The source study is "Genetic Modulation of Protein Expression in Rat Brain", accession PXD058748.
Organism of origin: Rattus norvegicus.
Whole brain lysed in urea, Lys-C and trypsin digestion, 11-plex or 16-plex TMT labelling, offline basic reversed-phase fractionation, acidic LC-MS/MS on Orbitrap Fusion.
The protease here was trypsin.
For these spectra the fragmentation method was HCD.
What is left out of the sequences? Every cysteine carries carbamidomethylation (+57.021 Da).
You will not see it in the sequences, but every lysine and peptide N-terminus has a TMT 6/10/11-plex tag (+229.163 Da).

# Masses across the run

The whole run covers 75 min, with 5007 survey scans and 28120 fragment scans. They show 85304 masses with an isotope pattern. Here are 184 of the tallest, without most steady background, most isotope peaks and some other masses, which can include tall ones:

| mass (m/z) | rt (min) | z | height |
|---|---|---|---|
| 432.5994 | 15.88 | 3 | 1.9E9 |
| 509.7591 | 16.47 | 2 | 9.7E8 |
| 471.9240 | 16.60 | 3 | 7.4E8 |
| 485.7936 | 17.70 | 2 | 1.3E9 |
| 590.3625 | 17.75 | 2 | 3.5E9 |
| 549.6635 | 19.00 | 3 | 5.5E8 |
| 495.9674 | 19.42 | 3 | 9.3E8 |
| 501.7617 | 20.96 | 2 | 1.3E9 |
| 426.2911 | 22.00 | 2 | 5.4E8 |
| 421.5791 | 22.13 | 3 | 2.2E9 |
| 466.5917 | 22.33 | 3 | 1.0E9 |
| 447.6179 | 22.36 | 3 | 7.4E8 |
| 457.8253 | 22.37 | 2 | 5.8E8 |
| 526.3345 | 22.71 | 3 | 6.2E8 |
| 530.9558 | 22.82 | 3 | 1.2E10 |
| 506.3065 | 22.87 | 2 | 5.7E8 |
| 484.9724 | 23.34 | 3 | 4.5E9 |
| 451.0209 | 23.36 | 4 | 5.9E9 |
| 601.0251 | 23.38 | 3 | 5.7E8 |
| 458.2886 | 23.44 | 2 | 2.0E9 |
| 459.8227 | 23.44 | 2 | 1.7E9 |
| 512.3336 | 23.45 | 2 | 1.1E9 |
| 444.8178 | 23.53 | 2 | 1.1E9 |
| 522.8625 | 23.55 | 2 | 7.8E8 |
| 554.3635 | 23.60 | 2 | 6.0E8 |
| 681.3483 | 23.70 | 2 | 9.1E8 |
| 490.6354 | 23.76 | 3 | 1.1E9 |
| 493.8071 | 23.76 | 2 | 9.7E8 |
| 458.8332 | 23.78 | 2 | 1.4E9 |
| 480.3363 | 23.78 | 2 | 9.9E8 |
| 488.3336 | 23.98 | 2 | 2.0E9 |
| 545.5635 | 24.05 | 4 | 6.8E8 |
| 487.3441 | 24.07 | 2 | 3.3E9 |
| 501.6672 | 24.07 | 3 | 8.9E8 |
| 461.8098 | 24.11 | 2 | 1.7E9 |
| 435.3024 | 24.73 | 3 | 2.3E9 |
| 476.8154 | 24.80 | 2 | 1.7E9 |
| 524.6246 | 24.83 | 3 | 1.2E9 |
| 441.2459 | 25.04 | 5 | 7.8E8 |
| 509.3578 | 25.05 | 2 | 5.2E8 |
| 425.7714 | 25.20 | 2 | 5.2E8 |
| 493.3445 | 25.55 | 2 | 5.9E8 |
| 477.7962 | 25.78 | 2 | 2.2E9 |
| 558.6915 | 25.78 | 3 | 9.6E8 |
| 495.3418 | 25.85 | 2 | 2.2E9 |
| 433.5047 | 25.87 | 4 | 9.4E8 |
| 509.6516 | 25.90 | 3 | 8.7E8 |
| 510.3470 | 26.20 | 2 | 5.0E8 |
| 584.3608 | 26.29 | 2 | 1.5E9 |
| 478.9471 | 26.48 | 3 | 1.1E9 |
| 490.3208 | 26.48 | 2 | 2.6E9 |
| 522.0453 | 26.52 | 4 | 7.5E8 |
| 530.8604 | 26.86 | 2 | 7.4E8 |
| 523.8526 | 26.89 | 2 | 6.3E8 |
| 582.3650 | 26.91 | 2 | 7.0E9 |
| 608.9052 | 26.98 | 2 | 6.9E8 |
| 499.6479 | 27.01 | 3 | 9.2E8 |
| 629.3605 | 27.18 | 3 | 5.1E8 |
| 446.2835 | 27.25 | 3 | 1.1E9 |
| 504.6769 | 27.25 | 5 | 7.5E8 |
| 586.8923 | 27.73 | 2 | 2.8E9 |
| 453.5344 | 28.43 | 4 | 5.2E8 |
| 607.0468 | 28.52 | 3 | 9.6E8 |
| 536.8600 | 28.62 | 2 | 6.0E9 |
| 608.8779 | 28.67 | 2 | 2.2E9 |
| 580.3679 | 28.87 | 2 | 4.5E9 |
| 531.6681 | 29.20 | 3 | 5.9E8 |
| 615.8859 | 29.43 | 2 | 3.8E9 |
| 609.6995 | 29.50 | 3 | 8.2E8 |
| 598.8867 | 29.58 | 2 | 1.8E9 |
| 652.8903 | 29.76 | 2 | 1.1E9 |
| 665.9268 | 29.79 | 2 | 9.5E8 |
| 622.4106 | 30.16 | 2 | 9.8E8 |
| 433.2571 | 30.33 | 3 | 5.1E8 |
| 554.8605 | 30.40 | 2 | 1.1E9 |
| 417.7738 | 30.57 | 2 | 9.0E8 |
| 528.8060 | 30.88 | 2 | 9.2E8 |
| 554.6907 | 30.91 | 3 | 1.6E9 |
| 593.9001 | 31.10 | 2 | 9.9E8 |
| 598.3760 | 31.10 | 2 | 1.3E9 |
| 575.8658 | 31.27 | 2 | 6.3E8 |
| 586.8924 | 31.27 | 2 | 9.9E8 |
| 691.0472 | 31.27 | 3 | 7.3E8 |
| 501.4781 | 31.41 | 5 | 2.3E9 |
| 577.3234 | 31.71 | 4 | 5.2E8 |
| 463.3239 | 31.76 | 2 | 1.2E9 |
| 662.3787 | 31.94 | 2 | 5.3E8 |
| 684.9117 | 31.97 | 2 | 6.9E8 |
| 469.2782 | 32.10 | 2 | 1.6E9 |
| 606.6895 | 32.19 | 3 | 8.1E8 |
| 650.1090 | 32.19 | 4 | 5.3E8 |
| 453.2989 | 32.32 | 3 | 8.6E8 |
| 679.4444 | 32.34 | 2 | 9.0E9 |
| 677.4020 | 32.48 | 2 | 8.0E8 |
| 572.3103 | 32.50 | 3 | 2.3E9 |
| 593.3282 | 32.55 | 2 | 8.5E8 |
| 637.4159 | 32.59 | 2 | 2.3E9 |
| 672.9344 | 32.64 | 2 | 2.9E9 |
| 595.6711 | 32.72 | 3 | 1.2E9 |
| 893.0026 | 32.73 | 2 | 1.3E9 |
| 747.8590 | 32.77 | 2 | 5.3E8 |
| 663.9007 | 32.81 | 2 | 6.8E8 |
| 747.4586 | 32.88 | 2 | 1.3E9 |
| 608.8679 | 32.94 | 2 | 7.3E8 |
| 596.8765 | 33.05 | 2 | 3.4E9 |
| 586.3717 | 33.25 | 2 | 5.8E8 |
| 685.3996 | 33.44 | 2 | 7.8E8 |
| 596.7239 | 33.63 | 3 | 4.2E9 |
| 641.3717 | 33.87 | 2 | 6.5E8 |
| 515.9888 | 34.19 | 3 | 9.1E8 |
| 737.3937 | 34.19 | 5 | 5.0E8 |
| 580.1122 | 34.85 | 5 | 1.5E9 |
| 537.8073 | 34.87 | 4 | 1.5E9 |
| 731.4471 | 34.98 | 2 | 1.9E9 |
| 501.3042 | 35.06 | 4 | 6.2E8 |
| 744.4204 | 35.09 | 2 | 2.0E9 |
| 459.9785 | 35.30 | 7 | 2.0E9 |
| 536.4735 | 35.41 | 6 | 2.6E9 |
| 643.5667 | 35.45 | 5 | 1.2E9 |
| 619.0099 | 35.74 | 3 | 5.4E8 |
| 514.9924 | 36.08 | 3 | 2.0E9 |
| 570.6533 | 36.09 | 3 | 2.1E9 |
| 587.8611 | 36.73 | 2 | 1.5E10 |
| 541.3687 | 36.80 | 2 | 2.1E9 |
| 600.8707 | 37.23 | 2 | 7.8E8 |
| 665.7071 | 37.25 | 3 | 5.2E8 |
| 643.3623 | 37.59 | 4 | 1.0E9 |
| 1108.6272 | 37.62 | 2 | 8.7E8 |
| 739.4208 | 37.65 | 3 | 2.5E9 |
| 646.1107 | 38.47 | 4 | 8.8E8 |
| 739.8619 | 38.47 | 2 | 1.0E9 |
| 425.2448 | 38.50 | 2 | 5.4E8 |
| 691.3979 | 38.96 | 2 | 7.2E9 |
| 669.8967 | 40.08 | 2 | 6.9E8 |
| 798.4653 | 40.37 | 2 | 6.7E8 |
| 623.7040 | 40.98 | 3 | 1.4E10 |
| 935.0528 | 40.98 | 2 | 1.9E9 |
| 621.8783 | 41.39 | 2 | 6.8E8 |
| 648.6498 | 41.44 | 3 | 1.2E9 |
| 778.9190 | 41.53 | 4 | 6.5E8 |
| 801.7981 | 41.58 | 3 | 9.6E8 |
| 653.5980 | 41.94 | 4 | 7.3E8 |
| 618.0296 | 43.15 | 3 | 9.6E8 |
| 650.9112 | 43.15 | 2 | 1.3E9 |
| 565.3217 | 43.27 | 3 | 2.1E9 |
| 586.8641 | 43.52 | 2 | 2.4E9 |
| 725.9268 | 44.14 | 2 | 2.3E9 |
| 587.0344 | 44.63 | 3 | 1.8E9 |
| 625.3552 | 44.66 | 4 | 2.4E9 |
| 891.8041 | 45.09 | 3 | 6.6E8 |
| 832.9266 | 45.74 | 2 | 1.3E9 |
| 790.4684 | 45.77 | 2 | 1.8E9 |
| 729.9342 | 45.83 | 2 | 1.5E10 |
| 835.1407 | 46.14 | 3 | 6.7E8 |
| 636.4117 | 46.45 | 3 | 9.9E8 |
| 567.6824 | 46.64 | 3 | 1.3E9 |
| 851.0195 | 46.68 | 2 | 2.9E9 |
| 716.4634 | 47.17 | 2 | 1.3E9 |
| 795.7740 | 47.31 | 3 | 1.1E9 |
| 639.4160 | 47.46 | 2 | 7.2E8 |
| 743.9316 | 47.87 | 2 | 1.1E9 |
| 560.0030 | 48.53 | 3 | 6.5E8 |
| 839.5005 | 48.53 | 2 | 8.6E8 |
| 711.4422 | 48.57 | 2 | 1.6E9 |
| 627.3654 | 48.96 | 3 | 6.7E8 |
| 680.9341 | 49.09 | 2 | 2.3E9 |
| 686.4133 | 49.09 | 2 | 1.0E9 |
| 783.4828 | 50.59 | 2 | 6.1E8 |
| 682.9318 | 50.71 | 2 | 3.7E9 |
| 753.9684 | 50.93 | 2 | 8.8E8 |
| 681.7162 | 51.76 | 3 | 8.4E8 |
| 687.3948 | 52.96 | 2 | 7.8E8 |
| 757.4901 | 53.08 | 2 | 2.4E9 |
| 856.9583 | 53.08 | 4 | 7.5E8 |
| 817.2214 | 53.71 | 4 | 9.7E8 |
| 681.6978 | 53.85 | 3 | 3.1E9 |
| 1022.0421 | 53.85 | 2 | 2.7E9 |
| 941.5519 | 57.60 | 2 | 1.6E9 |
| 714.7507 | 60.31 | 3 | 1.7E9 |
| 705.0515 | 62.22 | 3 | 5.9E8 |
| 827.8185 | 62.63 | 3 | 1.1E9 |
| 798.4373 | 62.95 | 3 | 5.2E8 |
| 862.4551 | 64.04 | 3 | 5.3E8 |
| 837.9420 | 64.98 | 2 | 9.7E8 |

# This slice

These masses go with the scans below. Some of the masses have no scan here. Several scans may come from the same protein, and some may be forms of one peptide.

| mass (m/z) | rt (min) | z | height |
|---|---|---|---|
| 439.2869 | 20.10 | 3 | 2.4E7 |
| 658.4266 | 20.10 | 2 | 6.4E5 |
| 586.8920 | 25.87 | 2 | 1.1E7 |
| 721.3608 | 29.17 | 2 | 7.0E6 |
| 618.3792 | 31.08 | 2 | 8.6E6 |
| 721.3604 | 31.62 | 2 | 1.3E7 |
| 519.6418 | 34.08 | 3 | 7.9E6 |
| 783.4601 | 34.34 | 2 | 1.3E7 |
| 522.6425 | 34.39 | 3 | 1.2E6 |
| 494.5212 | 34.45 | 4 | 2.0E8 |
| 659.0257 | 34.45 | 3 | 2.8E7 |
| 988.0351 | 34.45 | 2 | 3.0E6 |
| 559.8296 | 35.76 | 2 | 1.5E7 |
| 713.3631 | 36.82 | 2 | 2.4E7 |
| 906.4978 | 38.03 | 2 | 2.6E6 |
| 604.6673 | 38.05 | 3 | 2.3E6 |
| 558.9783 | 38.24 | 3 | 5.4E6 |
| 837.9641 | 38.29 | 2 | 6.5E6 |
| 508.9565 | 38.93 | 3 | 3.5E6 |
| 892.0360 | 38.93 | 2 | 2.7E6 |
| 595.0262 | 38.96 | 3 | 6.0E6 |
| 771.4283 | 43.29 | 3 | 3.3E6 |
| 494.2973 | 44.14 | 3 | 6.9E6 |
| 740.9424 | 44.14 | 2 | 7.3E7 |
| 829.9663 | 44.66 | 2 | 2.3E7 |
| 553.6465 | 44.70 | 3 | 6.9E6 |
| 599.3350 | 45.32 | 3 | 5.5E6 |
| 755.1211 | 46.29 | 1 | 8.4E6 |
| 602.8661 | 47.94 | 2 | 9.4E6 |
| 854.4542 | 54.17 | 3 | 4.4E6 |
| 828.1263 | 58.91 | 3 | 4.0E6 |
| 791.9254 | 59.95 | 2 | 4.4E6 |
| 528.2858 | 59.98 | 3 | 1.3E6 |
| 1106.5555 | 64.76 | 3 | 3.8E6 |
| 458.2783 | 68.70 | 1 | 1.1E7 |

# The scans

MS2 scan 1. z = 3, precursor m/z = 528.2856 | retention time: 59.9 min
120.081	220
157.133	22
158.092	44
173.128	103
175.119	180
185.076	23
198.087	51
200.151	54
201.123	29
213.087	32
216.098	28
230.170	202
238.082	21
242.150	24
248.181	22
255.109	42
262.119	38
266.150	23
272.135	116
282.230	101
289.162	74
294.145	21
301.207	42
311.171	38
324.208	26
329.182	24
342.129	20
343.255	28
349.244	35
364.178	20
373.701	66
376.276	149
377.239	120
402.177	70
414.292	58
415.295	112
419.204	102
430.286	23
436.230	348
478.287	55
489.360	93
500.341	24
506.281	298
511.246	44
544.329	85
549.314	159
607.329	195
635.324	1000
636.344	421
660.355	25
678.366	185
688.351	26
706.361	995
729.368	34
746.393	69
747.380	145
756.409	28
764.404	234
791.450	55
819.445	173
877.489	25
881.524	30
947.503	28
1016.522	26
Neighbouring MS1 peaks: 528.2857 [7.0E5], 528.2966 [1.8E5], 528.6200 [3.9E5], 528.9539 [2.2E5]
What each peak is:
imm. F: 120.081
y1-NH3: 158.092
int. SI-CO: 173.128
y1: 175.119
int. QS-H2O: 198.087
int. SI: 201.123
int. QS: 216.098
tag ion: 230.170
int. LQ: 242.150
int. FN: 262.119
y2-NH3: 272.135
y2: 289.162
int. LQS-H2O: 311.171
int. LQS: 329.182
a1: 349.244
y6-H2O^2: 373.701
b1: 377.239
y3-NH3: 419.204
y3: 436.230
a2: 478.287
b2: 506.281
y4: 549.314
a3: 607.329
b3: 635.324
y5: 636.344
a4: 678.366
b4-H2O: 688.351
b4: 706.361
y6-H2O: 746.393
y6-NH3: 747.380
y6: 764.404
a5: 791.450
b5: 819.445
y7: 877.489
b6: 947.503
b7-H2O: 1016.522
Ranked matches:
- FEEALQSIFNR, 99%

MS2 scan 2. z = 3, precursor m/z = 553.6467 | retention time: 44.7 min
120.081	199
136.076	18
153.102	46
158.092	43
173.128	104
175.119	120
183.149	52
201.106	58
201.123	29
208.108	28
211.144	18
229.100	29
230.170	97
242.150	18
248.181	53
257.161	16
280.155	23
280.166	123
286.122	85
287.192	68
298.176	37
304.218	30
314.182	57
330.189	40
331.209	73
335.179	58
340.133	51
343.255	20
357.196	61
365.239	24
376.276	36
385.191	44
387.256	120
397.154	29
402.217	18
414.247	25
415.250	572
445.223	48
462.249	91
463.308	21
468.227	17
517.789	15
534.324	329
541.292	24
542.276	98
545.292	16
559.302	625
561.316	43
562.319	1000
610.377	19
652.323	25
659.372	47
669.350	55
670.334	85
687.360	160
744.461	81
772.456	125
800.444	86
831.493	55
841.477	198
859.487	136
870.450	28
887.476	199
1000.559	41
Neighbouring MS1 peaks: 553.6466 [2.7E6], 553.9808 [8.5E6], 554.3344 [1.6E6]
What each peak is:
imm. F: 120.081
y1-NH3: 158.092
int. LS-CO: 173.128
y1: 175.119
int. PL-CO: 183.149
int. PM-CO: 201.106
int. LS: 201.123
int. PL: 211.144
int. PM: 229.100
tag ion: 230.170
int. IQ: 242.150
y2-NH3: 257.161
y5^2: 280.155
int. PLS-H2O: 280.166
int. PMG: 286.122
b1: 287.192
int. PLS: 298.176
y3-NH3: 314.182
y3: 331.209
int. PMGV: 385.191
a2: 387.256
b2: 415.250
y4-NH3: 445.223
y4: 462.249
a3: 534.324
y5-NH3: 542.276
b3-NH3: 545.292
y5: 559.302
b3: 562.319
b4: 659.372
y6-NH3: 670.334
y6: 687.360
a5: 744.461
b5: 772.456
y7: 800.444
a6: 831.493
b6-H2O: 841.477
b6: 859.487
y8-NH3: 870.450
y8: 887.476
y9: 1000.559
Ranked matches:
- GQFPLSIQPMGVR, 99%

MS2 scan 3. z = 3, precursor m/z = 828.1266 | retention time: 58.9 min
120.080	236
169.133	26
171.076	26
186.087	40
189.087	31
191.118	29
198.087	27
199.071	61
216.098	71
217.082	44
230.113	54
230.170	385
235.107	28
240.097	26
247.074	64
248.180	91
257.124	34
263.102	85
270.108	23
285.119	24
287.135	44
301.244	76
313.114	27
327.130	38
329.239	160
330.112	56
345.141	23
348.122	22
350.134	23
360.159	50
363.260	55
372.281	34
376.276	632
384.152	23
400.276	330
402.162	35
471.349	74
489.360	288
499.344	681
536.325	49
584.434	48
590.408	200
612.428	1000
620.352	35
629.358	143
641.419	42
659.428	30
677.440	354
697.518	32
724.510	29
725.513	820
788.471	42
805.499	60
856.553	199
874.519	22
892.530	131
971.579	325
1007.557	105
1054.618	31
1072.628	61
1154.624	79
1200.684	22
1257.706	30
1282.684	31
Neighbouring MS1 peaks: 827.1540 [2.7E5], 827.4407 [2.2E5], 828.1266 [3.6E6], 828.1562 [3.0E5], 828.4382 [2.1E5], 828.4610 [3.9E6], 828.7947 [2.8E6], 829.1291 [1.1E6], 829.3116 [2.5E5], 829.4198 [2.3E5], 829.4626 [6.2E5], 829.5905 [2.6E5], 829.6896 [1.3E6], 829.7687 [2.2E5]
What each peak is:
imm. F: 120.080
int. ST-H2O: 171.076
int. QG: 186.087
int. ST: 189.087
int. SQ-H2O: 198.087
int. DT-H2O: 199.071
int. SQ: 216.098
int. DT: 217.082
int. TQ: 230.113
tag ion: 230.170
int. FD-CO: 235.107
int. MD: 247.074
int. QGA: 257.124
int. FD: 263.102
int. TQG: 287.135
a1: 301.244
int. DTQ-H2O: 327.130
b1: 329.239
int. MDT-H2O: 330.112
int. DTQ: 345.141
int. MDT: 348.122
int. FDS: 350.134
int. LMD: 360.159
a2: 372.281
y1: 376.276
b2: 400.276
int. DTQG: 402.162
a3: 471.349
y2: 489.360
b3: 499.344
a4: 584.434
y3: 590.408
b4: 612.428
y4-H2O: 659.428
y4: 677.440
a5: 697.518
b5: 725.513
y5-NH3: 788.471
y5: 805.499
b6: 856.553
y6-H2O: 874.519
y6: 892.530
b7: 971.579
y7: 1007.557
b8-H2O: 1054.618
b8: 1072.628
y8: 1154.624
b9: 1200.684
b10: 1257.706
y10: 1282.684
Ranked matches:
- VAVLLMDTQGAFDSQSTIK, 99%

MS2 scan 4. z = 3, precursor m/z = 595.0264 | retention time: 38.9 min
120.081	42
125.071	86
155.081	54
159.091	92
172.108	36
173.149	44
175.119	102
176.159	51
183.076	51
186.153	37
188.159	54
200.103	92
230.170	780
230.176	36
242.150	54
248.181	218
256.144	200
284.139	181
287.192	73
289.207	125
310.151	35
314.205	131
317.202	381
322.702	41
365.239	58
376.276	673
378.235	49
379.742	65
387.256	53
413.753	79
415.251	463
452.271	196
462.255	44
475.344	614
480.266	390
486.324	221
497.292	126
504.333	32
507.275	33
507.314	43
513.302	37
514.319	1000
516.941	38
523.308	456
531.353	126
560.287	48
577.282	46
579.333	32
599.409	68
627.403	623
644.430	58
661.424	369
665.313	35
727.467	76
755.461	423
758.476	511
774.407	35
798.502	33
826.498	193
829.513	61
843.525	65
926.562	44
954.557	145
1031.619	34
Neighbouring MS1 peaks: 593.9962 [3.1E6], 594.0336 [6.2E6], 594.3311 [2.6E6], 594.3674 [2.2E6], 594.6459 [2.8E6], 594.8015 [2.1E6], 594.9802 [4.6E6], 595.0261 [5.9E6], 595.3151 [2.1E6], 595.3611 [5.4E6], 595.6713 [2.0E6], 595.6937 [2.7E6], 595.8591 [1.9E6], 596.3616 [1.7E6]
What each peak is:
imm. W: 159.091
int. QA-CO: 172.108
int. QA: 200.103
tag ion: 230.170
int. LQ: 242.150
int. PW-CO: 256.144
int. PW: 284.139
b1: 287.192
y3-NH3^2: 322.702
y1: 376.276
y4^2: 379.742
a2: 387.256
b2: 415.251
y2: 475.344
a3: 486.324
b3-NH3: 497.292
b3: 514.319
a4: 599.409
b4: 627.403
y3: 661.424
a5: 727.467
b5: 755.461
y4: 758.476
a6: 798.502
b6: 826.498
y5: 829.513
a7: 926.562
b7: 954.557
Ranked matches:
- GQVLQAQAPWVK, 99%

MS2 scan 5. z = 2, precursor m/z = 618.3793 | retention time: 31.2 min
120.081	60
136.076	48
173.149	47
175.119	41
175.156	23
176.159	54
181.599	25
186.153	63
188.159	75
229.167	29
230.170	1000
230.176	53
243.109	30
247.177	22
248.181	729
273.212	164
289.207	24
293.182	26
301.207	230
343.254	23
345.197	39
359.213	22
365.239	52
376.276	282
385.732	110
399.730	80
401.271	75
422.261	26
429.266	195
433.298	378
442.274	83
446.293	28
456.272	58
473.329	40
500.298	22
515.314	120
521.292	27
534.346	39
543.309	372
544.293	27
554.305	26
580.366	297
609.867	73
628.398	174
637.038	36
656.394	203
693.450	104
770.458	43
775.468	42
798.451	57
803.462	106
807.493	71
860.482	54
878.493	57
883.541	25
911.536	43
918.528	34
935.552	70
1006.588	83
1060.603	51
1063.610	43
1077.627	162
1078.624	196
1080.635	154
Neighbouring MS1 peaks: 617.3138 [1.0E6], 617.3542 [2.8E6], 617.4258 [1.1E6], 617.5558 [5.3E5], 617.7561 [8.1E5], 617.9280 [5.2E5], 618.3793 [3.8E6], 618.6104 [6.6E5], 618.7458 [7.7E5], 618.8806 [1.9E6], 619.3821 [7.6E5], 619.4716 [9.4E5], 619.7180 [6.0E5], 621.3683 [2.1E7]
What each peak is:
imm. F: 120.081
tag ion: 230.170
int. QN: 243.109
a1: 273.212
b1: 301.207
y1: 376.276
a2: 401.271
b2: 429.266
y2: 433.298
a3: 515.314
b3: 543.309
y3: 580.366
p-NH3^2: 609.867
a4: 628.398
b4: 656.394
y4: 693.450
a5: 775.468
b5: 803.462
y5: 807.493
b6: 860.482
y6-NH3: 918.528
y6: 935.552
Ranked matches:
- AQNLFGK, 99%

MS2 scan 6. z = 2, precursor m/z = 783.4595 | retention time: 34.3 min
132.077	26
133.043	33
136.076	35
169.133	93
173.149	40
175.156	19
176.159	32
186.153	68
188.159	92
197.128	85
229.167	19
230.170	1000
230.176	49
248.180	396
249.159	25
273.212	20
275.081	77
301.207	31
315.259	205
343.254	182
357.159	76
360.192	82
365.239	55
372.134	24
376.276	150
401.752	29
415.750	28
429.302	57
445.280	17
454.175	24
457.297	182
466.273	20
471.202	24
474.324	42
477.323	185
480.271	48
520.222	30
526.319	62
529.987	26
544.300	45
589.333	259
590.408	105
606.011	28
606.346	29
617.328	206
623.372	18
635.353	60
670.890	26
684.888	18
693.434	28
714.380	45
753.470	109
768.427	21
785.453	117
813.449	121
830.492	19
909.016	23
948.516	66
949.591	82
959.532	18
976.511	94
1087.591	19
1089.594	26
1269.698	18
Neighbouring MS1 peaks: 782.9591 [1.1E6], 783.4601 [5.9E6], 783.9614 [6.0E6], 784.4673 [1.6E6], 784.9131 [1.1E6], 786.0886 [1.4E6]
What each peak is:
imm. C(cam): 133.043
imm. Y: 136.076
tag ion: 230.170
a1: 315.259
b1: 343.254
int. CPV: 357.159
int. PVY: 360.192
int. NCP: 372.134
y1: 376.276
a2: 429.302
b2: 457.297
int. NCPV: 471.202
y2: 477.323
int. CPVY: 520.222
a3: 589.333
y3: 590.408
b3: 617.328
b4: 714.380
y4: 753.470
a5: 785.453
b5: 813.449
a6: 948.516
y6: 949.591
b6: 976.511
b7: 1089.594
Ranked matches:
- INCPVYITK, 99%

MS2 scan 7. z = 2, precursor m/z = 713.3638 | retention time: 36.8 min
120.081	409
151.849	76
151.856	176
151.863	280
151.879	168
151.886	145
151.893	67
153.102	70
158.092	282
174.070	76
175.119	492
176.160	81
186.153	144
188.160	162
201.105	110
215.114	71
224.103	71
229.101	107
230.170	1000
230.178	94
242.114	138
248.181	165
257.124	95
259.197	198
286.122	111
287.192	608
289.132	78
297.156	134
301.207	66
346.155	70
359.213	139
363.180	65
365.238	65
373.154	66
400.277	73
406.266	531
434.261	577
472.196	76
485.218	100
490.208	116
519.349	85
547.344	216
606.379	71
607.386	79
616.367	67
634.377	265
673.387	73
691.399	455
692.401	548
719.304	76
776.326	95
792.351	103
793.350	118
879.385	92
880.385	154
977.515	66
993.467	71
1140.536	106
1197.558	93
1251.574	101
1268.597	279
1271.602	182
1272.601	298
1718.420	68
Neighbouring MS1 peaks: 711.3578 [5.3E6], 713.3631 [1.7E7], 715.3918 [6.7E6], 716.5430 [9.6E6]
What each peak is:
imm. F: 120.081
y1-NH3: 158.092
y1: 175.119
int. PM-CO: 201.105
int. SGP-H2O: 224.103
int. PM: 229.101
tag ion: 230.170
int. SGP: 242.114
a1: 259.197
int. GPM: 286.122
b1: 287.192
y2-NH3: 289.132
y3-NH3: 346.155
y3: 363.180
int. SGPM: 373.154
a2: 406.266
b2: 434.261
y5-NH3: 490.208
a3: 519.349
b3: 547.344
a4: 606.379
b4-H2O: 616.367
b4: 634.377
b5-H2O: 673.387
b5: 691.399
y8: 792.351
y9: 879.385
Ranked matches:
- GFLSGPMGSGMR, 99%

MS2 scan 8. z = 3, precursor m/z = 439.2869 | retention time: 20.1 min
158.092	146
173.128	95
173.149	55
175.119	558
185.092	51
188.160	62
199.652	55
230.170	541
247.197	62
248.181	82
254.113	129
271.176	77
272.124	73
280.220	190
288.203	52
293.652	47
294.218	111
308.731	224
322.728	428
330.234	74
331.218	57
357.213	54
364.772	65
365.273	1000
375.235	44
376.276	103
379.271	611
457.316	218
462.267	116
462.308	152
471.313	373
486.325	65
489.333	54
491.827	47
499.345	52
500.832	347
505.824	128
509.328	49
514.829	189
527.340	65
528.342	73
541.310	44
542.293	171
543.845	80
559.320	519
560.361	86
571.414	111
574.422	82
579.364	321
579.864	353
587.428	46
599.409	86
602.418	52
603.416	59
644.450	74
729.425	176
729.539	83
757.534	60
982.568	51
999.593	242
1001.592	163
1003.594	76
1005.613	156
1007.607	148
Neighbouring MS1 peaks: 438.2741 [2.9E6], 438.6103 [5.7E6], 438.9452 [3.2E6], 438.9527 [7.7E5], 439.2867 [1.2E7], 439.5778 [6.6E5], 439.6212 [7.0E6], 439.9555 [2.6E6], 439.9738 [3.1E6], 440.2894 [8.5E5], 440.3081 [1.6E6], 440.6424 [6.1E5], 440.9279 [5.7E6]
What each peak is:
y1-NH3: 158.092
y1: 175.119
int. PS: 185.092
tag ion: 230.170
int. PSS-H2O: 254.113
y2-NH3: 271.176
int. PSS: 272.124
y2: 288.203
b1^2: 294.218
b2^2: 322.728
y3: 375.235
b3^2: 379.271
y4: 462.267
b5-H2O^2: 462.308
b5^2: 471.313
b6-H2O^2: 505.824
b6^2: 514.829
y5-H2O: 541.310
y5-NH3: 542.293
y5: 559.320
b1: 587.428
b2: 644.450
y7: 729.425
a3: 729.539
b3: 757.534
Ranked matches:
- KGIPSSLR, 99%

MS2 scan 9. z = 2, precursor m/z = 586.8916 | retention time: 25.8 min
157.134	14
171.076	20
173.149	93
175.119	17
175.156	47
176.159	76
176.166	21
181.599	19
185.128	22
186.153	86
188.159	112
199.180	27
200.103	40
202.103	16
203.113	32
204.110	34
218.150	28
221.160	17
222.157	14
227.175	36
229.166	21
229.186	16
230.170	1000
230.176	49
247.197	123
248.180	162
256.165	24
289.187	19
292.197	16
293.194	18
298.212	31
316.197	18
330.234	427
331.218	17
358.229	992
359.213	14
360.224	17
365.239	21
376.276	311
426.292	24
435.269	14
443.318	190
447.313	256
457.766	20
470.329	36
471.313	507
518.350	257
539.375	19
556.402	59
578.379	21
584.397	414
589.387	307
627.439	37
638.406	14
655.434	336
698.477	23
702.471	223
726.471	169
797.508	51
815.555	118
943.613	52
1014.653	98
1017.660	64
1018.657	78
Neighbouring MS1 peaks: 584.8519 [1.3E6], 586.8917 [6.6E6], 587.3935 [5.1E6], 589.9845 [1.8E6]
What each peak is:
int. LA-CO: 157.134
int. LA: 185.128
int. IL-CO: 199.180
int. IL: 227.175
tag ion: 230.170
int. LAA: 256.165
int. ILA: 298.212
a1: 330.234
b1: 358.229
y1: 376.276
a2: 443.318
y2: 447.313
b2: 471.313
y3: 518.350
a3: 556.402
p-NH3^2: 578.379
b3: 584.397
y4: 589.387
a4: 627.439
b4-NH3: 638.406
b4: 655.434
a5: 698.477
y5: 702.471
b5: 726.471
b6: 797.508
y6: 815.555
Ranked matches:
- QILAAAK, 99%

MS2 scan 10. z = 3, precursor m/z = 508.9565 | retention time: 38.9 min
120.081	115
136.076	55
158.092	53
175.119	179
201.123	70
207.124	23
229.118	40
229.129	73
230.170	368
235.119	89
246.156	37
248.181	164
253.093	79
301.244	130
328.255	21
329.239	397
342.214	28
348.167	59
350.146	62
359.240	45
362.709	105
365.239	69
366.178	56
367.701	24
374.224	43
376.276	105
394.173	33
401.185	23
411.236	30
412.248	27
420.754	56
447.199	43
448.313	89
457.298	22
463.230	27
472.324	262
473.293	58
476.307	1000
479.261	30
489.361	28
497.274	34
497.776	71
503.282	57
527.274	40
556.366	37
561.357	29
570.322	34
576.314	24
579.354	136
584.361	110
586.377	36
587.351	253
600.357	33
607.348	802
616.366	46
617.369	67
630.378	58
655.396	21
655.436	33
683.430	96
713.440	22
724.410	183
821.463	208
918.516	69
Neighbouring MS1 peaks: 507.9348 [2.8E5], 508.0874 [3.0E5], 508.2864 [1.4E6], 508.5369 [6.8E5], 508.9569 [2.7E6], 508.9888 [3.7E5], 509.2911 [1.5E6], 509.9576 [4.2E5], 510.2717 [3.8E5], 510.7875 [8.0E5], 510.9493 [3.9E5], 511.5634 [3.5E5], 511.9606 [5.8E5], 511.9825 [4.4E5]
What each peak is:
imm. F: 120.081
y1-NH3: 158.092
y1: 175.119
int. DL-CO: 201.123
int. PH-CO: 207.124
int. DL: 229.118
y2-NH3: 229.129
tag ion: 230.170
int. PH: 235.119
y2: 246.156
int. HD: 253.093
a1: 301.244
b1: 329.239
y3-NH3: 342.214
int. PHD: 350.146
y3: 359.240
y6^2: 362.709
int. HDL: 366.178
y7^2: 411.236
int. PPHD: 447.199
a2: 448.313
int. PHDL: 463.230
y4: 472.324
b2: 476.307
int. HDLL: 479.261
p-NH3^3: 503.282
b7^2: 527.274
y5-NH3: 570.322
int. PHDLL: 576.314
a3: 579.354
y5: 587.351
b3: 607.348
y6: 724.410
y7: 821.463
y8: 918.516
Ranked matches:
- VFMPPHDLLAR, 99%

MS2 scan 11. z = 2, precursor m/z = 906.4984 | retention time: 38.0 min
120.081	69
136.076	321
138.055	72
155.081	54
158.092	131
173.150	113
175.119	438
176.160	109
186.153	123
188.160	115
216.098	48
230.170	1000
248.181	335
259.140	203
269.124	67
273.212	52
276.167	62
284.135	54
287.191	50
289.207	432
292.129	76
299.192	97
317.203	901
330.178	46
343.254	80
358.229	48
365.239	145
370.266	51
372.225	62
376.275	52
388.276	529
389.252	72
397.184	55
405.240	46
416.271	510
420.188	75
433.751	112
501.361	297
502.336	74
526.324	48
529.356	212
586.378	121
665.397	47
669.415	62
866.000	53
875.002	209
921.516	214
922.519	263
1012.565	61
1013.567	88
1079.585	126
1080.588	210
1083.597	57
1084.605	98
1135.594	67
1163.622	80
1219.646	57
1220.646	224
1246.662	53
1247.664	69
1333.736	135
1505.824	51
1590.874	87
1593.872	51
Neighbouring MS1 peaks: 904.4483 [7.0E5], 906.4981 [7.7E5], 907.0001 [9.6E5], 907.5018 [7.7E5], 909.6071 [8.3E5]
What each peak is:
imm. Y: 136.076
y1-NH3: 158.092
y1: 175.119
int. GTG: 216.098
tag ion: 230.170
y2-NH3: 259.140
y2: 276.167
a1: 289.207
int. GAY: 292.129
b1: 317.203
y3-NH3: 372.225
a2: 388.276
y3: 389.252
b2: 416.271
a3: 501.361
y4: 502.336
b3: 529.356
b4: 586.378
y5: 665.397
b5-CH4SO: 669.415
y9: 921.516
b10-CH4SO: 1012.565
y11: 1079.585
b11-CH4SO: 1083.597
y13-CH4SO: 1219.646
b12-CH4SO: 1246.662
b12-CH4SO M+1: 1247.664
Ranked matches:
- SVIGM(+15.99)GTGAGAYILTR, 99%

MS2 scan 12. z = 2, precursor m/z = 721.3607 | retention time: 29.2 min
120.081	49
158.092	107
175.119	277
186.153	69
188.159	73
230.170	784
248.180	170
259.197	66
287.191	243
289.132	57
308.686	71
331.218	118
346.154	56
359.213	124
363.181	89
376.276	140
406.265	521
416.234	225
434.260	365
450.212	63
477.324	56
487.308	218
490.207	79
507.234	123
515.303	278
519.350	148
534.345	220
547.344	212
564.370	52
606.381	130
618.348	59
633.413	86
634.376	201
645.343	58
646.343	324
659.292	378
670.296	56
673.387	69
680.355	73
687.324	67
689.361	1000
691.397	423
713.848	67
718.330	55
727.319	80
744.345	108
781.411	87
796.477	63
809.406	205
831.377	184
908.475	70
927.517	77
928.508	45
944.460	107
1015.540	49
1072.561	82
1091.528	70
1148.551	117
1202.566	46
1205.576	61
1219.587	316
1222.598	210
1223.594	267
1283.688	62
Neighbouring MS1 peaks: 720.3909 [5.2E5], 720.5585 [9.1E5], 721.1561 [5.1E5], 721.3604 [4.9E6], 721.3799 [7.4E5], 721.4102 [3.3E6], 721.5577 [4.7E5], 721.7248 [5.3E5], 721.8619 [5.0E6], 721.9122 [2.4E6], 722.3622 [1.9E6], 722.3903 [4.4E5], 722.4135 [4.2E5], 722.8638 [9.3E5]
Compared with scan 7, the neutral mass is about 15.99 Da heavier. Recurring here: that scan's b1, b2, b3, b4, b5, y1 and y3.
What each peak is:
imm. F: 120.081
y1-NH3: 158.092
y1: 175.119
tag ion: 230.170
a1: 259.197
b1: 287.191
y2-NH3: 289.132
y3-NH3: 346.154
y3: 363.181
a2: 406.265
b2: 434.260
y4: 450.212
y5-NH3: 490.207
y5: 507.234
a3: 519.350
b3: 547.344
a4: 606.381
b4: 634.376
b5-H2O: 673.387
y7-CH4SO: 687.324
p-CH4SO^2: 689.361
b5: 691.397
y8-CH4SO: 744.345
y9-CH4SO: 831.377
b8-CH4SO: 928.508
y10-CH4SO: 944.460
b9-CH4SO: 1015.540
b10-CH4SO: 1072.561
y11-CH4SO: 1091.528
Ranked matches:
- GFLSGPM(+15.99)GSGMR, 99%
Another precursor seems to contribute: EGVMYVGTK/2 at m/z 721.41, with y1 376.276, b2 416.234, y2 477.324, b3 515.303, y3 534.345, y4 633.413, b4 646.343, y5 796.477, b5 809.406, b6 908.475, y6 927.517

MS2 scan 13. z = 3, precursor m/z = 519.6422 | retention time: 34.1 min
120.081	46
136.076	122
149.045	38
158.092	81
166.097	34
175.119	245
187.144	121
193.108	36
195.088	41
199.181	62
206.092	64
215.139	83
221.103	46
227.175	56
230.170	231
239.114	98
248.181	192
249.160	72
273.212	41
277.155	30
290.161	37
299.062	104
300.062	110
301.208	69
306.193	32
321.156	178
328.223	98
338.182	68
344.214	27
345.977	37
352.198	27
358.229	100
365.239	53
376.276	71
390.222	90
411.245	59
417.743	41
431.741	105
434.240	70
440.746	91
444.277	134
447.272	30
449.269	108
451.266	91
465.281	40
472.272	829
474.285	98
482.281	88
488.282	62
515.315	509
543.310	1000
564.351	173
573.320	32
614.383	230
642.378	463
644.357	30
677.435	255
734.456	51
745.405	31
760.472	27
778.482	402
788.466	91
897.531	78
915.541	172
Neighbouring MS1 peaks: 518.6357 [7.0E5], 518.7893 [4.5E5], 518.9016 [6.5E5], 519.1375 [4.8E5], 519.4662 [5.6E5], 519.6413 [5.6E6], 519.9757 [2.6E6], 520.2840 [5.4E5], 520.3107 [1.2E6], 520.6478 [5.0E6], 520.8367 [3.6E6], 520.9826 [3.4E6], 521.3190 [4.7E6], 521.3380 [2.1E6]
What each peak is:
imm. Y: 136.076
y1-NH3: 158.092
y1: 175.119
int. TL-CO: 187.144
int. LL-CO: 199.181
int. TL: 215.139
int. HT-H2O: 221.103
int. LL: 227.175
tag ion: 230.170
int. HT: 239.114
int. LY-CO: 249.160
a1: 273.212
int. LY: 277.155
b1: 301.208
y2-NH3: 321.156
int. TLL: 328.223
y2: 338.182
int. HTL: 352.198
b2: 358.229
b6^2: 390.222
b7-H2O^2: 431.741
y3-NH3: 434.240
b7^2: 440.746
a3: 444.277
y7-H2O^2: 449.269
y3: 451.266
int. HTLL: 465.281
b3: 472.272
b8-H2O^2: 488.282
a4: 515.315
b4: 543.310
y4: 564.351
a5: 614.383
b5: 642.378
y5: 677.435
y6-H2O: 760.472
y6: 778.482
y7-H2O: 897.531
y7: 915.541
Ranked matches:
- AGNAVHTLLLYR, 99%

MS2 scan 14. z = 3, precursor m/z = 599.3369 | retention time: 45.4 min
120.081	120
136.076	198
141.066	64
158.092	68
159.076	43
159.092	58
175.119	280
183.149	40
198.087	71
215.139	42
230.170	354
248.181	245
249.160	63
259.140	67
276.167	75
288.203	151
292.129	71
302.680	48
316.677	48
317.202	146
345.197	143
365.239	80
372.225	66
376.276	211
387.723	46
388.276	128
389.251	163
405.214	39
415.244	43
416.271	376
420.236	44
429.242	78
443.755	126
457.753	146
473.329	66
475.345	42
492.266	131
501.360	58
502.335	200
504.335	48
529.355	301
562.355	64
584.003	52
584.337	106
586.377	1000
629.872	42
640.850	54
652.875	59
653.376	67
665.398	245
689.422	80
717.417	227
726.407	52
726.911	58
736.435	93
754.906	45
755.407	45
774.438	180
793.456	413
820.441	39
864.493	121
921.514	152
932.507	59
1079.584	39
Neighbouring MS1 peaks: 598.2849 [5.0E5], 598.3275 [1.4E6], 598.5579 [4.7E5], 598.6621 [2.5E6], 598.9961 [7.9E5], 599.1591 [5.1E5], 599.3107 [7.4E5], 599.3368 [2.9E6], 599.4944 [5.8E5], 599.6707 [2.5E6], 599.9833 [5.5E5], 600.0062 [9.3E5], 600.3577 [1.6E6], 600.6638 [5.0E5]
Against scan 11, the neutral mass is about 15.99 Da lighter. Shared peaks include scan 11's b4, y1, y2, y3, y4, y5, y9 and y11.
What each peak is:
imm. Y: 136.076
int. GT-H2O: 141.066
y1-NH3: 158.092
int. GT: 159.076
y1: 175.119
int. LT: 215.139
tag ion: 230.170
y2-NH3: 259.140
y2: 276.167
int. GAY: 292.129
b1: 317.202
y3-NH3: 372.225
a2: 388.276
y3: 389.251
int. GAYI: 405.214
b2: 416.271
a3: 501.360
y4: 502.335
b3: 529.355
b4: 586.377
y5: 665.398
a5: 689.422
b5: 717.417
y6: 736.435
b6: 774.438
y7: 793.456
y8: 864.493
y9: 921.514
b8: 932.507
y11: 1079.584
Ranked matches:
- SVIGMGTGAGAYILTR, 99%

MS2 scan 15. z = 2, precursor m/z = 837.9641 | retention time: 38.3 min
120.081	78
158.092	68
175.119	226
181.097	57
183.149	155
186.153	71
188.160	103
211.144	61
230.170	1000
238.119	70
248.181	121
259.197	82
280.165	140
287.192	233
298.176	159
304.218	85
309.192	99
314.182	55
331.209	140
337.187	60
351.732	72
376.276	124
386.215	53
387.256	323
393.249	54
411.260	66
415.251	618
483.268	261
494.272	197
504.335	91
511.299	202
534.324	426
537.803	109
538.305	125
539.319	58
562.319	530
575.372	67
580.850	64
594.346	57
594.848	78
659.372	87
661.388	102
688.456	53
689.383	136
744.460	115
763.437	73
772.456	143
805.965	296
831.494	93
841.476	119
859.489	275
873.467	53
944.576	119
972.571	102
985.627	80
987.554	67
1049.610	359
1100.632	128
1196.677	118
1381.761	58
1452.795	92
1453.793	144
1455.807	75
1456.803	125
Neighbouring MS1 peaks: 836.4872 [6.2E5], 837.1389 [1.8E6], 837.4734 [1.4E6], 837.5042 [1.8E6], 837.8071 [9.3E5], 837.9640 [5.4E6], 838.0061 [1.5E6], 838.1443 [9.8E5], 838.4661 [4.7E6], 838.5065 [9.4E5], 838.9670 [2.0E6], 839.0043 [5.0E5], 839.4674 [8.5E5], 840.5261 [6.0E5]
Relative to scan 2, the neutral mass is about 16.00 Da heavier. The peaks in common include scan 2's b1, b2, b3, b4, b5, b6, y1 and y3.
What each peak is:
imm. F: 120.081
y1-NH3: 158.092
y1: 175.119
tag ion: 230.170
a1: 259.197
int. PLS-H2O: 280.165
b1: 287.192
int. PLS: 298.176
y3-NH3: 314.182
y3: 331.209
a2: 387.256
int. PLSI: 411.260
b2: 415.251
y5-CH4SO: 511.299
a3: 534.324
int. PLSIQ: 539.319
b3: 562.319
b4: 659.372
a5: 744.460
b5: 772.456
p-CH4SO^2: 805.965
a6: 831.494
b6-H2O: 841.476
b6: 859.489
a7: 944.576
b7: 972.571
y10-CH4SO: 1049.610
b8: 1100.632
y11-CH4SO: 1196.677
Ranked matches:
- GQFPLSIQPM(+15.99)GVR, 99%

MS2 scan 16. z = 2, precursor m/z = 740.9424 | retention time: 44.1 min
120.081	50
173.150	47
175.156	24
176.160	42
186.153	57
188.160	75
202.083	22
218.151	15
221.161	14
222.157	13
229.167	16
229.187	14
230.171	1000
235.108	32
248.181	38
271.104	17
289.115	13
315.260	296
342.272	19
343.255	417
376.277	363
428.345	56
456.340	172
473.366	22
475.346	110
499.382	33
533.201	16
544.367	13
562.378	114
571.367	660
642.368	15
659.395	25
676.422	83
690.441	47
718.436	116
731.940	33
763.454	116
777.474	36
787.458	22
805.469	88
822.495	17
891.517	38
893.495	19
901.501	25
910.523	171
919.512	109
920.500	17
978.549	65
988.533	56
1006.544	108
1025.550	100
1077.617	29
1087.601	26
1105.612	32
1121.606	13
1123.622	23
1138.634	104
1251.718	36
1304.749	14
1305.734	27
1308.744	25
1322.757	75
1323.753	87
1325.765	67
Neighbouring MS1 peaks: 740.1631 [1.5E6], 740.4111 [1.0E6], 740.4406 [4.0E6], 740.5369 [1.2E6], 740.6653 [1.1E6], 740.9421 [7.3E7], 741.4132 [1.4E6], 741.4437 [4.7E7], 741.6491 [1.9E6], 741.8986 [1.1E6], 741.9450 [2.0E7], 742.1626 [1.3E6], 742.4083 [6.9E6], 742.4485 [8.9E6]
What each peak is:
imm. F: 120.081
int. SN: 202.083
tag ion: 230.171
int. FS: 235.108
int. SNS-H2O: 271.104
int. SNS: 289.115
a1: 315.260
b1: 343.255
y1: 376.277
a2: 428.345
b2: 456.340
y2: 475.346
y3-H2O: 544.367
y3: 562.378
b3: 571.367
y4-NH3: 659.395
y4: 676.422
a4: 690.441
b4: 718.436
p-H2O^2: 731.940
y5: 763.454
a5: 777.474
b5-H2O: 787.458
b5: 805.469
a6: 891.517
y6-NH3: 893.495
b6-H2O: 901.501
y6: 910.523
b6: 919.512
a7: 978.549
b7-H2O: 988.533
b7: 1006.544
y7: 1025.550
a8: 1077.617
b8-H2O: 1087.601
b8: 1105.612
y8-NH3: 1121.606
y8: 1138.634
Ranked matches:
- LLDFSNSVK, 99%

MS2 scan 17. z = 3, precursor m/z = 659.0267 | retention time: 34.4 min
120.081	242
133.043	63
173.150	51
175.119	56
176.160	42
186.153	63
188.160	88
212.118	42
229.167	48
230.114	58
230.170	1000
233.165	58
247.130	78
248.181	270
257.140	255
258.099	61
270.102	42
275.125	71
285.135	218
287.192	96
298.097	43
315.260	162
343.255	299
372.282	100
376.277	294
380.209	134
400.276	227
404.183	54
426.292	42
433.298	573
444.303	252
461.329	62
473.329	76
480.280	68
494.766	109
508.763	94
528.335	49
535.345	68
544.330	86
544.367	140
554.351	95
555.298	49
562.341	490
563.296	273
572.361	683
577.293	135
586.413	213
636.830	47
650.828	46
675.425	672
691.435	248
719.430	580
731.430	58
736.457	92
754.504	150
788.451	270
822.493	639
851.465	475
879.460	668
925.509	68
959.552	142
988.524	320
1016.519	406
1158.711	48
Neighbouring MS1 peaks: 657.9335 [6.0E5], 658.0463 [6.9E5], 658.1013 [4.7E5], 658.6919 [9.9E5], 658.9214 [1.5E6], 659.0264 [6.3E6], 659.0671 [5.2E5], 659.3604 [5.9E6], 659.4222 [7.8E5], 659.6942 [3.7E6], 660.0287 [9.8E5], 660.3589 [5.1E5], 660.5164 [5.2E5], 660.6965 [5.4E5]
What each peak is:
imm. F: 120.081
imm. C(cam): 133.043
int. TQ: 230.114
tag ion: 230.170
int. HH-CO: 247.130
int. HF-CO: 257.140
int. CH-CO: 270.102
int. HH: 275.125
int. HF: 285.135
int. CH: 298.097
a1: 315.260
b1: 343.255
y1: 376.277
b2-H2O: 426.292
y2: 433.298
b2: 444.303
y6^2: 480.280
b6^2: 508.763
y3-H2O: 544.330
a3: 544.367
b3-H2O: 554.351
y3: 562.341
b3: 572.361
b7^2: 577.293
b8^2: 650.828
y4: 675.425
a4: 691.435
b4: 719.430
y5: 822.493
a5: 851.465
b5: 879.460
y6: 959.552
a6: 988.524
b6: 1016.519
Ranked matches:
- ITQFCHHFLEGK, 99%

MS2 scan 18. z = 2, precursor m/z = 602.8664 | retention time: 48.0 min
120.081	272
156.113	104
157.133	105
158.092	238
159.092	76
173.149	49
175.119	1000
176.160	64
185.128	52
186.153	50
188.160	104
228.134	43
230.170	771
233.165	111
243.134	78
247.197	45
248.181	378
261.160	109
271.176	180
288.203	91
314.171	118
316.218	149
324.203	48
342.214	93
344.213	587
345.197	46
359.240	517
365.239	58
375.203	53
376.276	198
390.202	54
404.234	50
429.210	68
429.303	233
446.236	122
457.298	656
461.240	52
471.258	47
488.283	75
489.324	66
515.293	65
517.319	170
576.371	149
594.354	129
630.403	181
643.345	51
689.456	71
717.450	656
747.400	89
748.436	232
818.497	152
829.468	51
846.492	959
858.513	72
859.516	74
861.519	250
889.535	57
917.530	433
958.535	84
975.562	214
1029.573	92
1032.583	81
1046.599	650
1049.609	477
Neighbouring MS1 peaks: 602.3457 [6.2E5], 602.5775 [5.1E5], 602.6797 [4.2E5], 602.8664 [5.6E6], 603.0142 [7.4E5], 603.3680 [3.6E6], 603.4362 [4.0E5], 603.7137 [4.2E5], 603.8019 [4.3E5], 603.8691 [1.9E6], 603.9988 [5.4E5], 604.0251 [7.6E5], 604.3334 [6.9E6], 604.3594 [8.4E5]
What each peak is:
imm. F: 120.081
int. AL-CO: 157.133
y1-NH3: 158.092
y1: 175.119
int. AL: 185.128
tag ion: 230.170
int. LF-CO: 233.165
int. LE: 243.134
int. LF: 261.160
y2-NH3: 271.176
y2: 288.203
int. LEA: 314.171
a1: 316.218
y3-NH3: 342.214
b1: 344.213
y3: 359.240
int. FLE: 390.202
a2: 429.303
b2: 457.298
int. FLEA: 461.240
y4-NH3: 471.258
y4: 488.283
a3: 576.371
p-NH3^2: 594.354
a4: 689.456
b4: 717.450
y6: 748.436
a5: 818.497
b5-NH3: 829.468
b5: 846.492
y7: 861.519
a6: 889.535
b6: 917.530
Ranked matches:
- NLFLEALR, 99%

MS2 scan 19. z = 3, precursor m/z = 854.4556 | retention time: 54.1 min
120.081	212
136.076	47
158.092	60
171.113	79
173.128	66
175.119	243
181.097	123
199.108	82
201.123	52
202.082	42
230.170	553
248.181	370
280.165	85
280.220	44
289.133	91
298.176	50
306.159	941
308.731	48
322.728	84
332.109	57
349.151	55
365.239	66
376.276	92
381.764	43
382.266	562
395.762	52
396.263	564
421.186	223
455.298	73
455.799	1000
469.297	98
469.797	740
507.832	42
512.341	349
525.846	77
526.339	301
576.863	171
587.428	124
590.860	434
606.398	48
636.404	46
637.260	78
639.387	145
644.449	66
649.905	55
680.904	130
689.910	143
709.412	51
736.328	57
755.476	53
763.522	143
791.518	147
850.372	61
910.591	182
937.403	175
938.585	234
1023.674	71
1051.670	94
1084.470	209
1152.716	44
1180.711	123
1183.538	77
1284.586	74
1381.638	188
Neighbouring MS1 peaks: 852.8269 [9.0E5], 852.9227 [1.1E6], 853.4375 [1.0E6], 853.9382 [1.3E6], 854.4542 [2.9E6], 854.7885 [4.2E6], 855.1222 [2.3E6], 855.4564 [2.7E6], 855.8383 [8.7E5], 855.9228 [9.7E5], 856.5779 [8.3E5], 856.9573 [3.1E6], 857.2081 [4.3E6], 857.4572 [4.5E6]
What each peak is:
imm. F: 120.081
y1-NH3: 158.092
int. PT-CO: 171.113
int. TV-CO: 173.128
y1: 175.119
int. PT-H2O: 181.097
int. PT: 199.108
int. TV: 201.123
int. SN: 202.082
tag ion: 230.170
int. PTV-H2O: 280.165
y2-NH3: 289.133
int. PTV: 298.176
y2: 306.159
b2^2: 322.728
int. TDD: 332.109
int. FSN: 349.151
b3^2: 396.263
y3: 421.186
b4^2: 469.797
b5^2: 526.339
b1: 587.428
b6^2: 590.860
y5: 637.260
b7^2: 639.387
b2: 644.449
b8-H2O^2: 680.904
b8^2: 689.910
y6: 736.328
a3: 763.522
b3: 791.518
y7: 850.372
a4: 910.591
y8: 937.403
b4: 938.585
a5: 1023.674
b5: 1051.670
y9: 1084.470
a6: 1152.716
b6: 1180.711
y10: 1183.538
y11: 1284.586
y12: 1381.638
Ranked matches:
- KGFFIEPTVFSNVTDDMR, 99%

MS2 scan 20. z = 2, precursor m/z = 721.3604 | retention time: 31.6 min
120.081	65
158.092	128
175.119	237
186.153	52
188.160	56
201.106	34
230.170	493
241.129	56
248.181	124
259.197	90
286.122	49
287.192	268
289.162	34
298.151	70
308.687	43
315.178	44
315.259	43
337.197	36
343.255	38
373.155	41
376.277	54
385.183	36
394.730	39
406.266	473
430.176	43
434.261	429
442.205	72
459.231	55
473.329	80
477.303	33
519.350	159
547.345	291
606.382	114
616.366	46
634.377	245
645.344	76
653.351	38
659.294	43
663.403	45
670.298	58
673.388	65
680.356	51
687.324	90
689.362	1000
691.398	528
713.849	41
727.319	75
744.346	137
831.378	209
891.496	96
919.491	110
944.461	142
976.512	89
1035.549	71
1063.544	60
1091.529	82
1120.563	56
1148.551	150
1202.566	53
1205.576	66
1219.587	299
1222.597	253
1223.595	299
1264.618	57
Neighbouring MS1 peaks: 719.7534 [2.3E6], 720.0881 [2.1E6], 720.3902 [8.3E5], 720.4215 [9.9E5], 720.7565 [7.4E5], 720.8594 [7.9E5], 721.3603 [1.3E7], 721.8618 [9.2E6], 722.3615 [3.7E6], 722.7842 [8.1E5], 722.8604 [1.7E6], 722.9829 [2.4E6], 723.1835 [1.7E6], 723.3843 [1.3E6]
Same precursor as scan 12, but 2 min later. A modification may sit on another residue here, which would move the fragments between the two sites. Shared peaks include scan 12's b1, b2, b3, b4, b5 and y1.
What each peak is:
imm. F: 120.081
y1-NH3: 158.092
y1: 175.119
tag ion: 230.170
a1: 259.197
int. GPM: 286.122
b1: 287.192
y3-CH4SO: 315.178
int. SGPM: 373.155
a2: 406.266
int. PMGSG: 430.176
b2: 434.261
y5-CH4SO: 459.231
a3: 519.350
b3: 547.345
a4: 606.382
b4-H2O: 616.366
b4: 634.377
a5: 663.403
b5-H2O: 673.388
y7-CH4SO: 687.324
p-CH4SO^2: 689.362
b5: 691.398
y8-CH4SO: 744.346
y9-CH4SO: 831.378
a7: 891.496
b7: 919.491
y10-CH4SO: 944.461
b8: 976.512
a9: 1035.549
b9: 1063.544
y11-CH4SO: 1091.529
b10: 1120.563
Ranked matches:
- GFLSGPMGSGM(+15.99)R, 99%

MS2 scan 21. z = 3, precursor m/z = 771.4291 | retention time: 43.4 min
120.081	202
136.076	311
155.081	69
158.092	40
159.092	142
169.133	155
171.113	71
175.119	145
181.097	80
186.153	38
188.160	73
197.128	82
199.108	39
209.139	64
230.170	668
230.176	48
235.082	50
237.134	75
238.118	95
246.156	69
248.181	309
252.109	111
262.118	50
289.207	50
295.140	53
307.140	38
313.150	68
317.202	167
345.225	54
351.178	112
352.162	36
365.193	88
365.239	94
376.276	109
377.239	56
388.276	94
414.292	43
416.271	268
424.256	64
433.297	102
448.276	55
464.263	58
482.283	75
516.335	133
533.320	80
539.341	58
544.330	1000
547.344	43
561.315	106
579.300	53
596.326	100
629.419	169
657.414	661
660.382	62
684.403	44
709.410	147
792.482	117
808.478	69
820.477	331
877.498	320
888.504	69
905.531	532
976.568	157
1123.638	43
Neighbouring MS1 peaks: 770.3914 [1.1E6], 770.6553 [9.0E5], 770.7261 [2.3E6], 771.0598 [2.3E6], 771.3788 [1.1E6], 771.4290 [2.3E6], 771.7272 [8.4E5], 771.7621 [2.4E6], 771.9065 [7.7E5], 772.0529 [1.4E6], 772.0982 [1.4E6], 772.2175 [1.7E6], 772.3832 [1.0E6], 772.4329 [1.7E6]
What each peak is:
imm. F: 120.081
imm. Y: 136.076
int. GP: 155.081
y1-NH3: 158.092
int. PV-CO: 169.133
int. VA: 171.113
y1: 175.119
int. PT-H2O: 181.097
int. PV: 197.128
int. PT: 199.108
int. HV-CO: 209.139
tag ion: 230.170
int. HV: 237.134
y2: 246.156
int. NH: 252.109
int. NF: 262.118
a1: 289.207
int. PTN-H2O: 295.140
int. PTN: 313.150
b1: 317.202
y3: 345.225
int. NHV: 351.178
int. INH: 365.193
a2: 388.276
b2: 416.271
int. PVIN: 424.256
int. VINH: 464.263
y4: 482.283
a3: 516.335
b3: 544.330
int. PVINH: 561.315
y5-NH3: 579.300
y5: 596.326
a4: 629.419
b4: 657.414
int. PVINHV: 660.382
y6: 709.410
a5: 792.482
y7: 808.478
b5: 820.477
b6: 877.498
y8-NH3: 888.504
y8: 905.531
y9: 976.568
y10: 1123.638
Ranked matches:
- SVQLYGPTNFAPVINHVAR, 99%

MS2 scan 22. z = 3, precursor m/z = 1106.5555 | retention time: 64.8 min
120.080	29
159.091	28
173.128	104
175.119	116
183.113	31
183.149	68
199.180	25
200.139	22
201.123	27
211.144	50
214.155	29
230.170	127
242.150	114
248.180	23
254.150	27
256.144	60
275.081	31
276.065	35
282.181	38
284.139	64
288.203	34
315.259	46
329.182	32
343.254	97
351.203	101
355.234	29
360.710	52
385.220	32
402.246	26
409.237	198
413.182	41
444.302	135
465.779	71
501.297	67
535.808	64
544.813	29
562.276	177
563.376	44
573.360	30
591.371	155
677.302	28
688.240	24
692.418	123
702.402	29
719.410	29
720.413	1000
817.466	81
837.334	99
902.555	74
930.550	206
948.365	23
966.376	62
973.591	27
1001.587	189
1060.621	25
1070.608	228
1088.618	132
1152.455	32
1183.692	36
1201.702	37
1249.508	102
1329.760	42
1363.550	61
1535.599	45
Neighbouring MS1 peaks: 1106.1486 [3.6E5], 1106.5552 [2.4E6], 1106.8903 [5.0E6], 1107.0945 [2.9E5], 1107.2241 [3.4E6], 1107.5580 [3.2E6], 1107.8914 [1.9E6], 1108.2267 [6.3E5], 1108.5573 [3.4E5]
What each peak is:
imm. F: 120.080
imm. W: 159.091
int. SL-CO: 173.128
y1: 175.119
int. SL-H2O: 183.113
int. PL-CO: 183.149
int. SL: 201.123
int. PL: 211.144
int. LQ-CO: 214.155
tag ion: 230.170
int. LQ: 242.150
int. PW-CO: 256.144
int. CN: 275.081
int. CD: 276.065
int. PLA: 282.181
int. PW: 284.139
y2: 288.203
a1: 315.259
int. SLQ: 329.182
b1: 343.254
int. LQL: 355.234
y3-NH3: 385.220
y3: 402.246
int. PWE: 413.182
b2: 444.302
y4: 562.276
a3: 563.376
b3-H2O: 573.360
b3: 591.371
y5: 677.302
int. PWECD: 688.240
a4: 692.418
b4-H2O: 702.402
b4: 720.413
b5: 817.466
y6: 837.334
a6: 902.555
b6: 930.550
y7-H2O: 948.365
y7: 966.376
a7: 973.591
b7: 1001.587
a8: 1060.621
b8-H2O: 1070.608
b8: 1088.618
y8: 1152.455
b9-H2O: 1183.692
b9: 1201.702
y9: 1249.508
b10: 1329.760
y10: 1363.550
y12: 1535.599
Ranked matches:
- LTFEPLASLQLLQVGDNPWECDCNLR, 99%

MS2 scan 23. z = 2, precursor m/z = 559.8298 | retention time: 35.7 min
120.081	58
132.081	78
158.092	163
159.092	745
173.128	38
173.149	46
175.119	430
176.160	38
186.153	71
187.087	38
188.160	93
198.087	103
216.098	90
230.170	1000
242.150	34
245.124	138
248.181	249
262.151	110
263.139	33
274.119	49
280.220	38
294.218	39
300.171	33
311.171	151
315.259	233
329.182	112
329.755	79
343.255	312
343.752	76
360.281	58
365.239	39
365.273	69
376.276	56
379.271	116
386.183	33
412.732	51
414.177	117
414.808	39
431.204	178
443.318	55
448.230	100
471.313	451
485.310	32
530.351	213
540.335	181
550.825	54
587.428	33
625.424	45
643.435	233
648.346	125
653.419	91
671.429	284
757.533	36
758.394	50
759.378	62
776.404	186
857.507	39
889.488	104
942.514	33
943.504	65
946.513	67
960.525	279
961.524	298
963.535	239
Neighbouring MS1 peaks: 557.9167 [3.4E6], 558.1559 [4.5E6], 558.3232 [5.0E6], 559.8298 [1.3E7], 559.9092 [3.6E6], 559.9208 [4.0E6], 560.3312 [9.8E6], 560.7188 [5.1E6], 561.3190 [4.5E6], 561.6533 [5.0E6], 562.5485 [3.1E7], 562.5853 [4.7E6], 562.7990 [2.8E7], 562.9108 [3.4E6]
What each peak is:
y1-NH3: 158.092
imm. W: 159.092
y1: 175.119
int. QS-H2O: 198.087
int. QS: 216.098
tag ion: 230.170
y2-NH3: 245.124
y2: 262.151
int. WS: 274.119
int. IW: 300.171
int. QSI-H2O: 311.171
a1: 315.259
int. QSI: 329.182
b1: 343.255
y3-NH3: 431.204
a2: 443.318
y3: 448.230
b2: 471.313
a3: 530.351
b3-H2O: 540.335
p-H2O^2: 550.825
a4: 643.435
y5: 648.346
b4-H2O: 653.419
b4: 671.429
y6-H2O: 758.394
y6-NH3: 759.378
y6: 776.404
b5: 857.507
Ranked matches:
- IQSIWSR, 60%
- another sequence or form, 40%

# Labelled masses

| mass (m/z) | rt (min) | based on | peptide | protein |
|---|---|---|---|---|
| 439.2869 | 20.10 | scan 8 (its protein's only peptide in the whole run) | KGIPSSLR | Tbc1d10b (rests on one peptide) |
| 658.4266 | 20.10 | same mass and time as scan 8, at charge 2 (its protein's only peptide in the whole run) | KGIPSSLR | Tbc1d10b (rests on one peptide) |
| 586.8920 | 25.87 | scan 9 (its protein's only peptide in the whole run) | QILAAAK | Grm7 (rests on one peptide) |
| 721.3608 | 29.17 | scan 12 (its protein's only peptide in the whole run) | GFLSGPM(+15.99)GSGMR | Myef2 (rests on one peptide) |
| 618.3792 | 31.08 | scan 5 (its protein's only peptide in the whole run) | AQNLFGK | Gramd4 (rests on one peptide) |
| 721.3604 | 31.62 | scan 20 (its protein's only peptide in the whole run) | GFLSGPMGSGM(+15.99)R | Myef2 (rests on one peptide) |
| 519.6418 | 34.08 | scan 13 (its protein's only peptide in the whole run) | AGNAVHTLLLYR | Cpt1c (rests on one peptide) |
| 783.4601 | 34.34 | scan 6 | INCPVYITK | Crmp1 |
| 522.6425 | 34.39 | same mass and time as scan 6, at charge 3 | INCPVYITK | Crmp1 |
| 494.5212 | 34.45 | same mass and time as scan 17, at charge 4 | ITQFCHHFLEGK | P4hb |
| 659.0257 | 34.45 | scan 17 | ITQFCHHFLEGK | P4hb |
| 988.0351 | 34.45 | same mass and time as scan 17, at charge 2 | ITQFCHHFLEGK | P4hb |
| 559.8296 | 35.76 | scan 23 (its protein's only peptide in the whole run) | IQSIWSR (uncertain) | Hdac4, if the peptide is right (rests on one peptide) |
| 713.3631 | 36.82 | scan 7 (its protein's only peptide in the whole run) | GFLSGPMGSGMR | Myef2 (rests on one peptide) |
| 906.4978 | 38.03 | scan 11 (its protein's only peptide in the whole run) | SVIGM(+15.99)GTGAGAYILTR | Ndrg1 (rests on one peptide) |
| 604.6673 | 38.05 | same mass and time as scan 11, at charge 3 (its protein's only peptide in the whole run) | SVIGM(+15.99)GTGAGAYILTR | Ndrg1 (rests on one peptide) |
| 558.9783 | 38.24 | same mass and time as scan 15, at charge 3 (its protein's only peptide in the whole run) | GQFPLSIQPM(+15.99)GVR | Cp (rests on one peptide) |
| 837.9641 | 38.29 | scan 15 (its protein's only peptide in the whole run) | GQFPLSIQPM(+15.99)GVR | Cp (rests on one peptide) |
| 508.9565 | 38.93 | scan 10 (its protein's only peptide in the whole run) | VFMPPHDLLAR | Rasgef1a (rests on one peptide) |
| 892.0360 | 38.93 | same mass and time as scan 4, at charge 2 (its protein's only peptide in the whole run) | GQVLQAQAPWVK | Ddo (rests on one peptide) |
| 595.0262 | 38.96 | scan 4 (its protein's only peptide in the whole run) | GQVLQAQAPWVK | Ddo (rests on one peptide) |
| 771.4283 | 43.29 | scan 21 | SVQLYGPTNFAPVINHVAR | Cpne8 |
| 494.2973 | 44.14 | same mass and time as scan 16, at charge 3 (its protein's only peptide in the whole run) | LLDFSNSVK | Pls3 (rests on one peptide) |
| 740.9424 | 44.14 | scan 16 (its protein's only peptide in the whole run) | LLDFSNSVK | Pls3 (rests on one peptide) |
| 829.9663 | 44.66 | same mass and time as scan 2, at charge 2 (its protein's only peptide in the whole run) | GQFPLSIQPMGVR | Cp (rests on one peptide) |
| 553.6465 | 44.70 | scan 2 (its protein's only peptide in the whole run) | GQFPLSIQPMGVR | Cp (rests on one peptide) |
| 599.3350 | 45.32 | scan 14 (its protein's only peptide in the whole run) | SVIGMGTGAGAYILTR | Ndrg1 (rests on one peptide) |
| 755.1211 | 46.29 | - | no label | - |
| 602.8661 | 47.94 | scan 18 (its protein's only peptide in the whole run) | NLFLEALR | Pycard (rests on one peptide) |
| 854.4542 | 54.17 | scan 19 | KGFFIEPTVFSNVTDDMR | Aldh1a2 |
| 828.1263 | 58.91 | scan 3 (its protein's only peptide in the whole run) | VAVLLMDTQGAFDSQSTIK | Atl2 (rests on one peptide) |
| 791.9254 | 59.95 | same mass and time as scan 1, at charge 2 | FEEALQSIFNR | Myo1d |
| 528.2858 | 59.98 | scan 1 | FEEALQSIFNR | Myo1d |
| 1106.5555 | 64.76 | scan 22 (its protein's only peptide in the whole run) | LTFEPLASLQLLQVGDNPWECDCNLR | Lrtm2 (rests on one peptide) |
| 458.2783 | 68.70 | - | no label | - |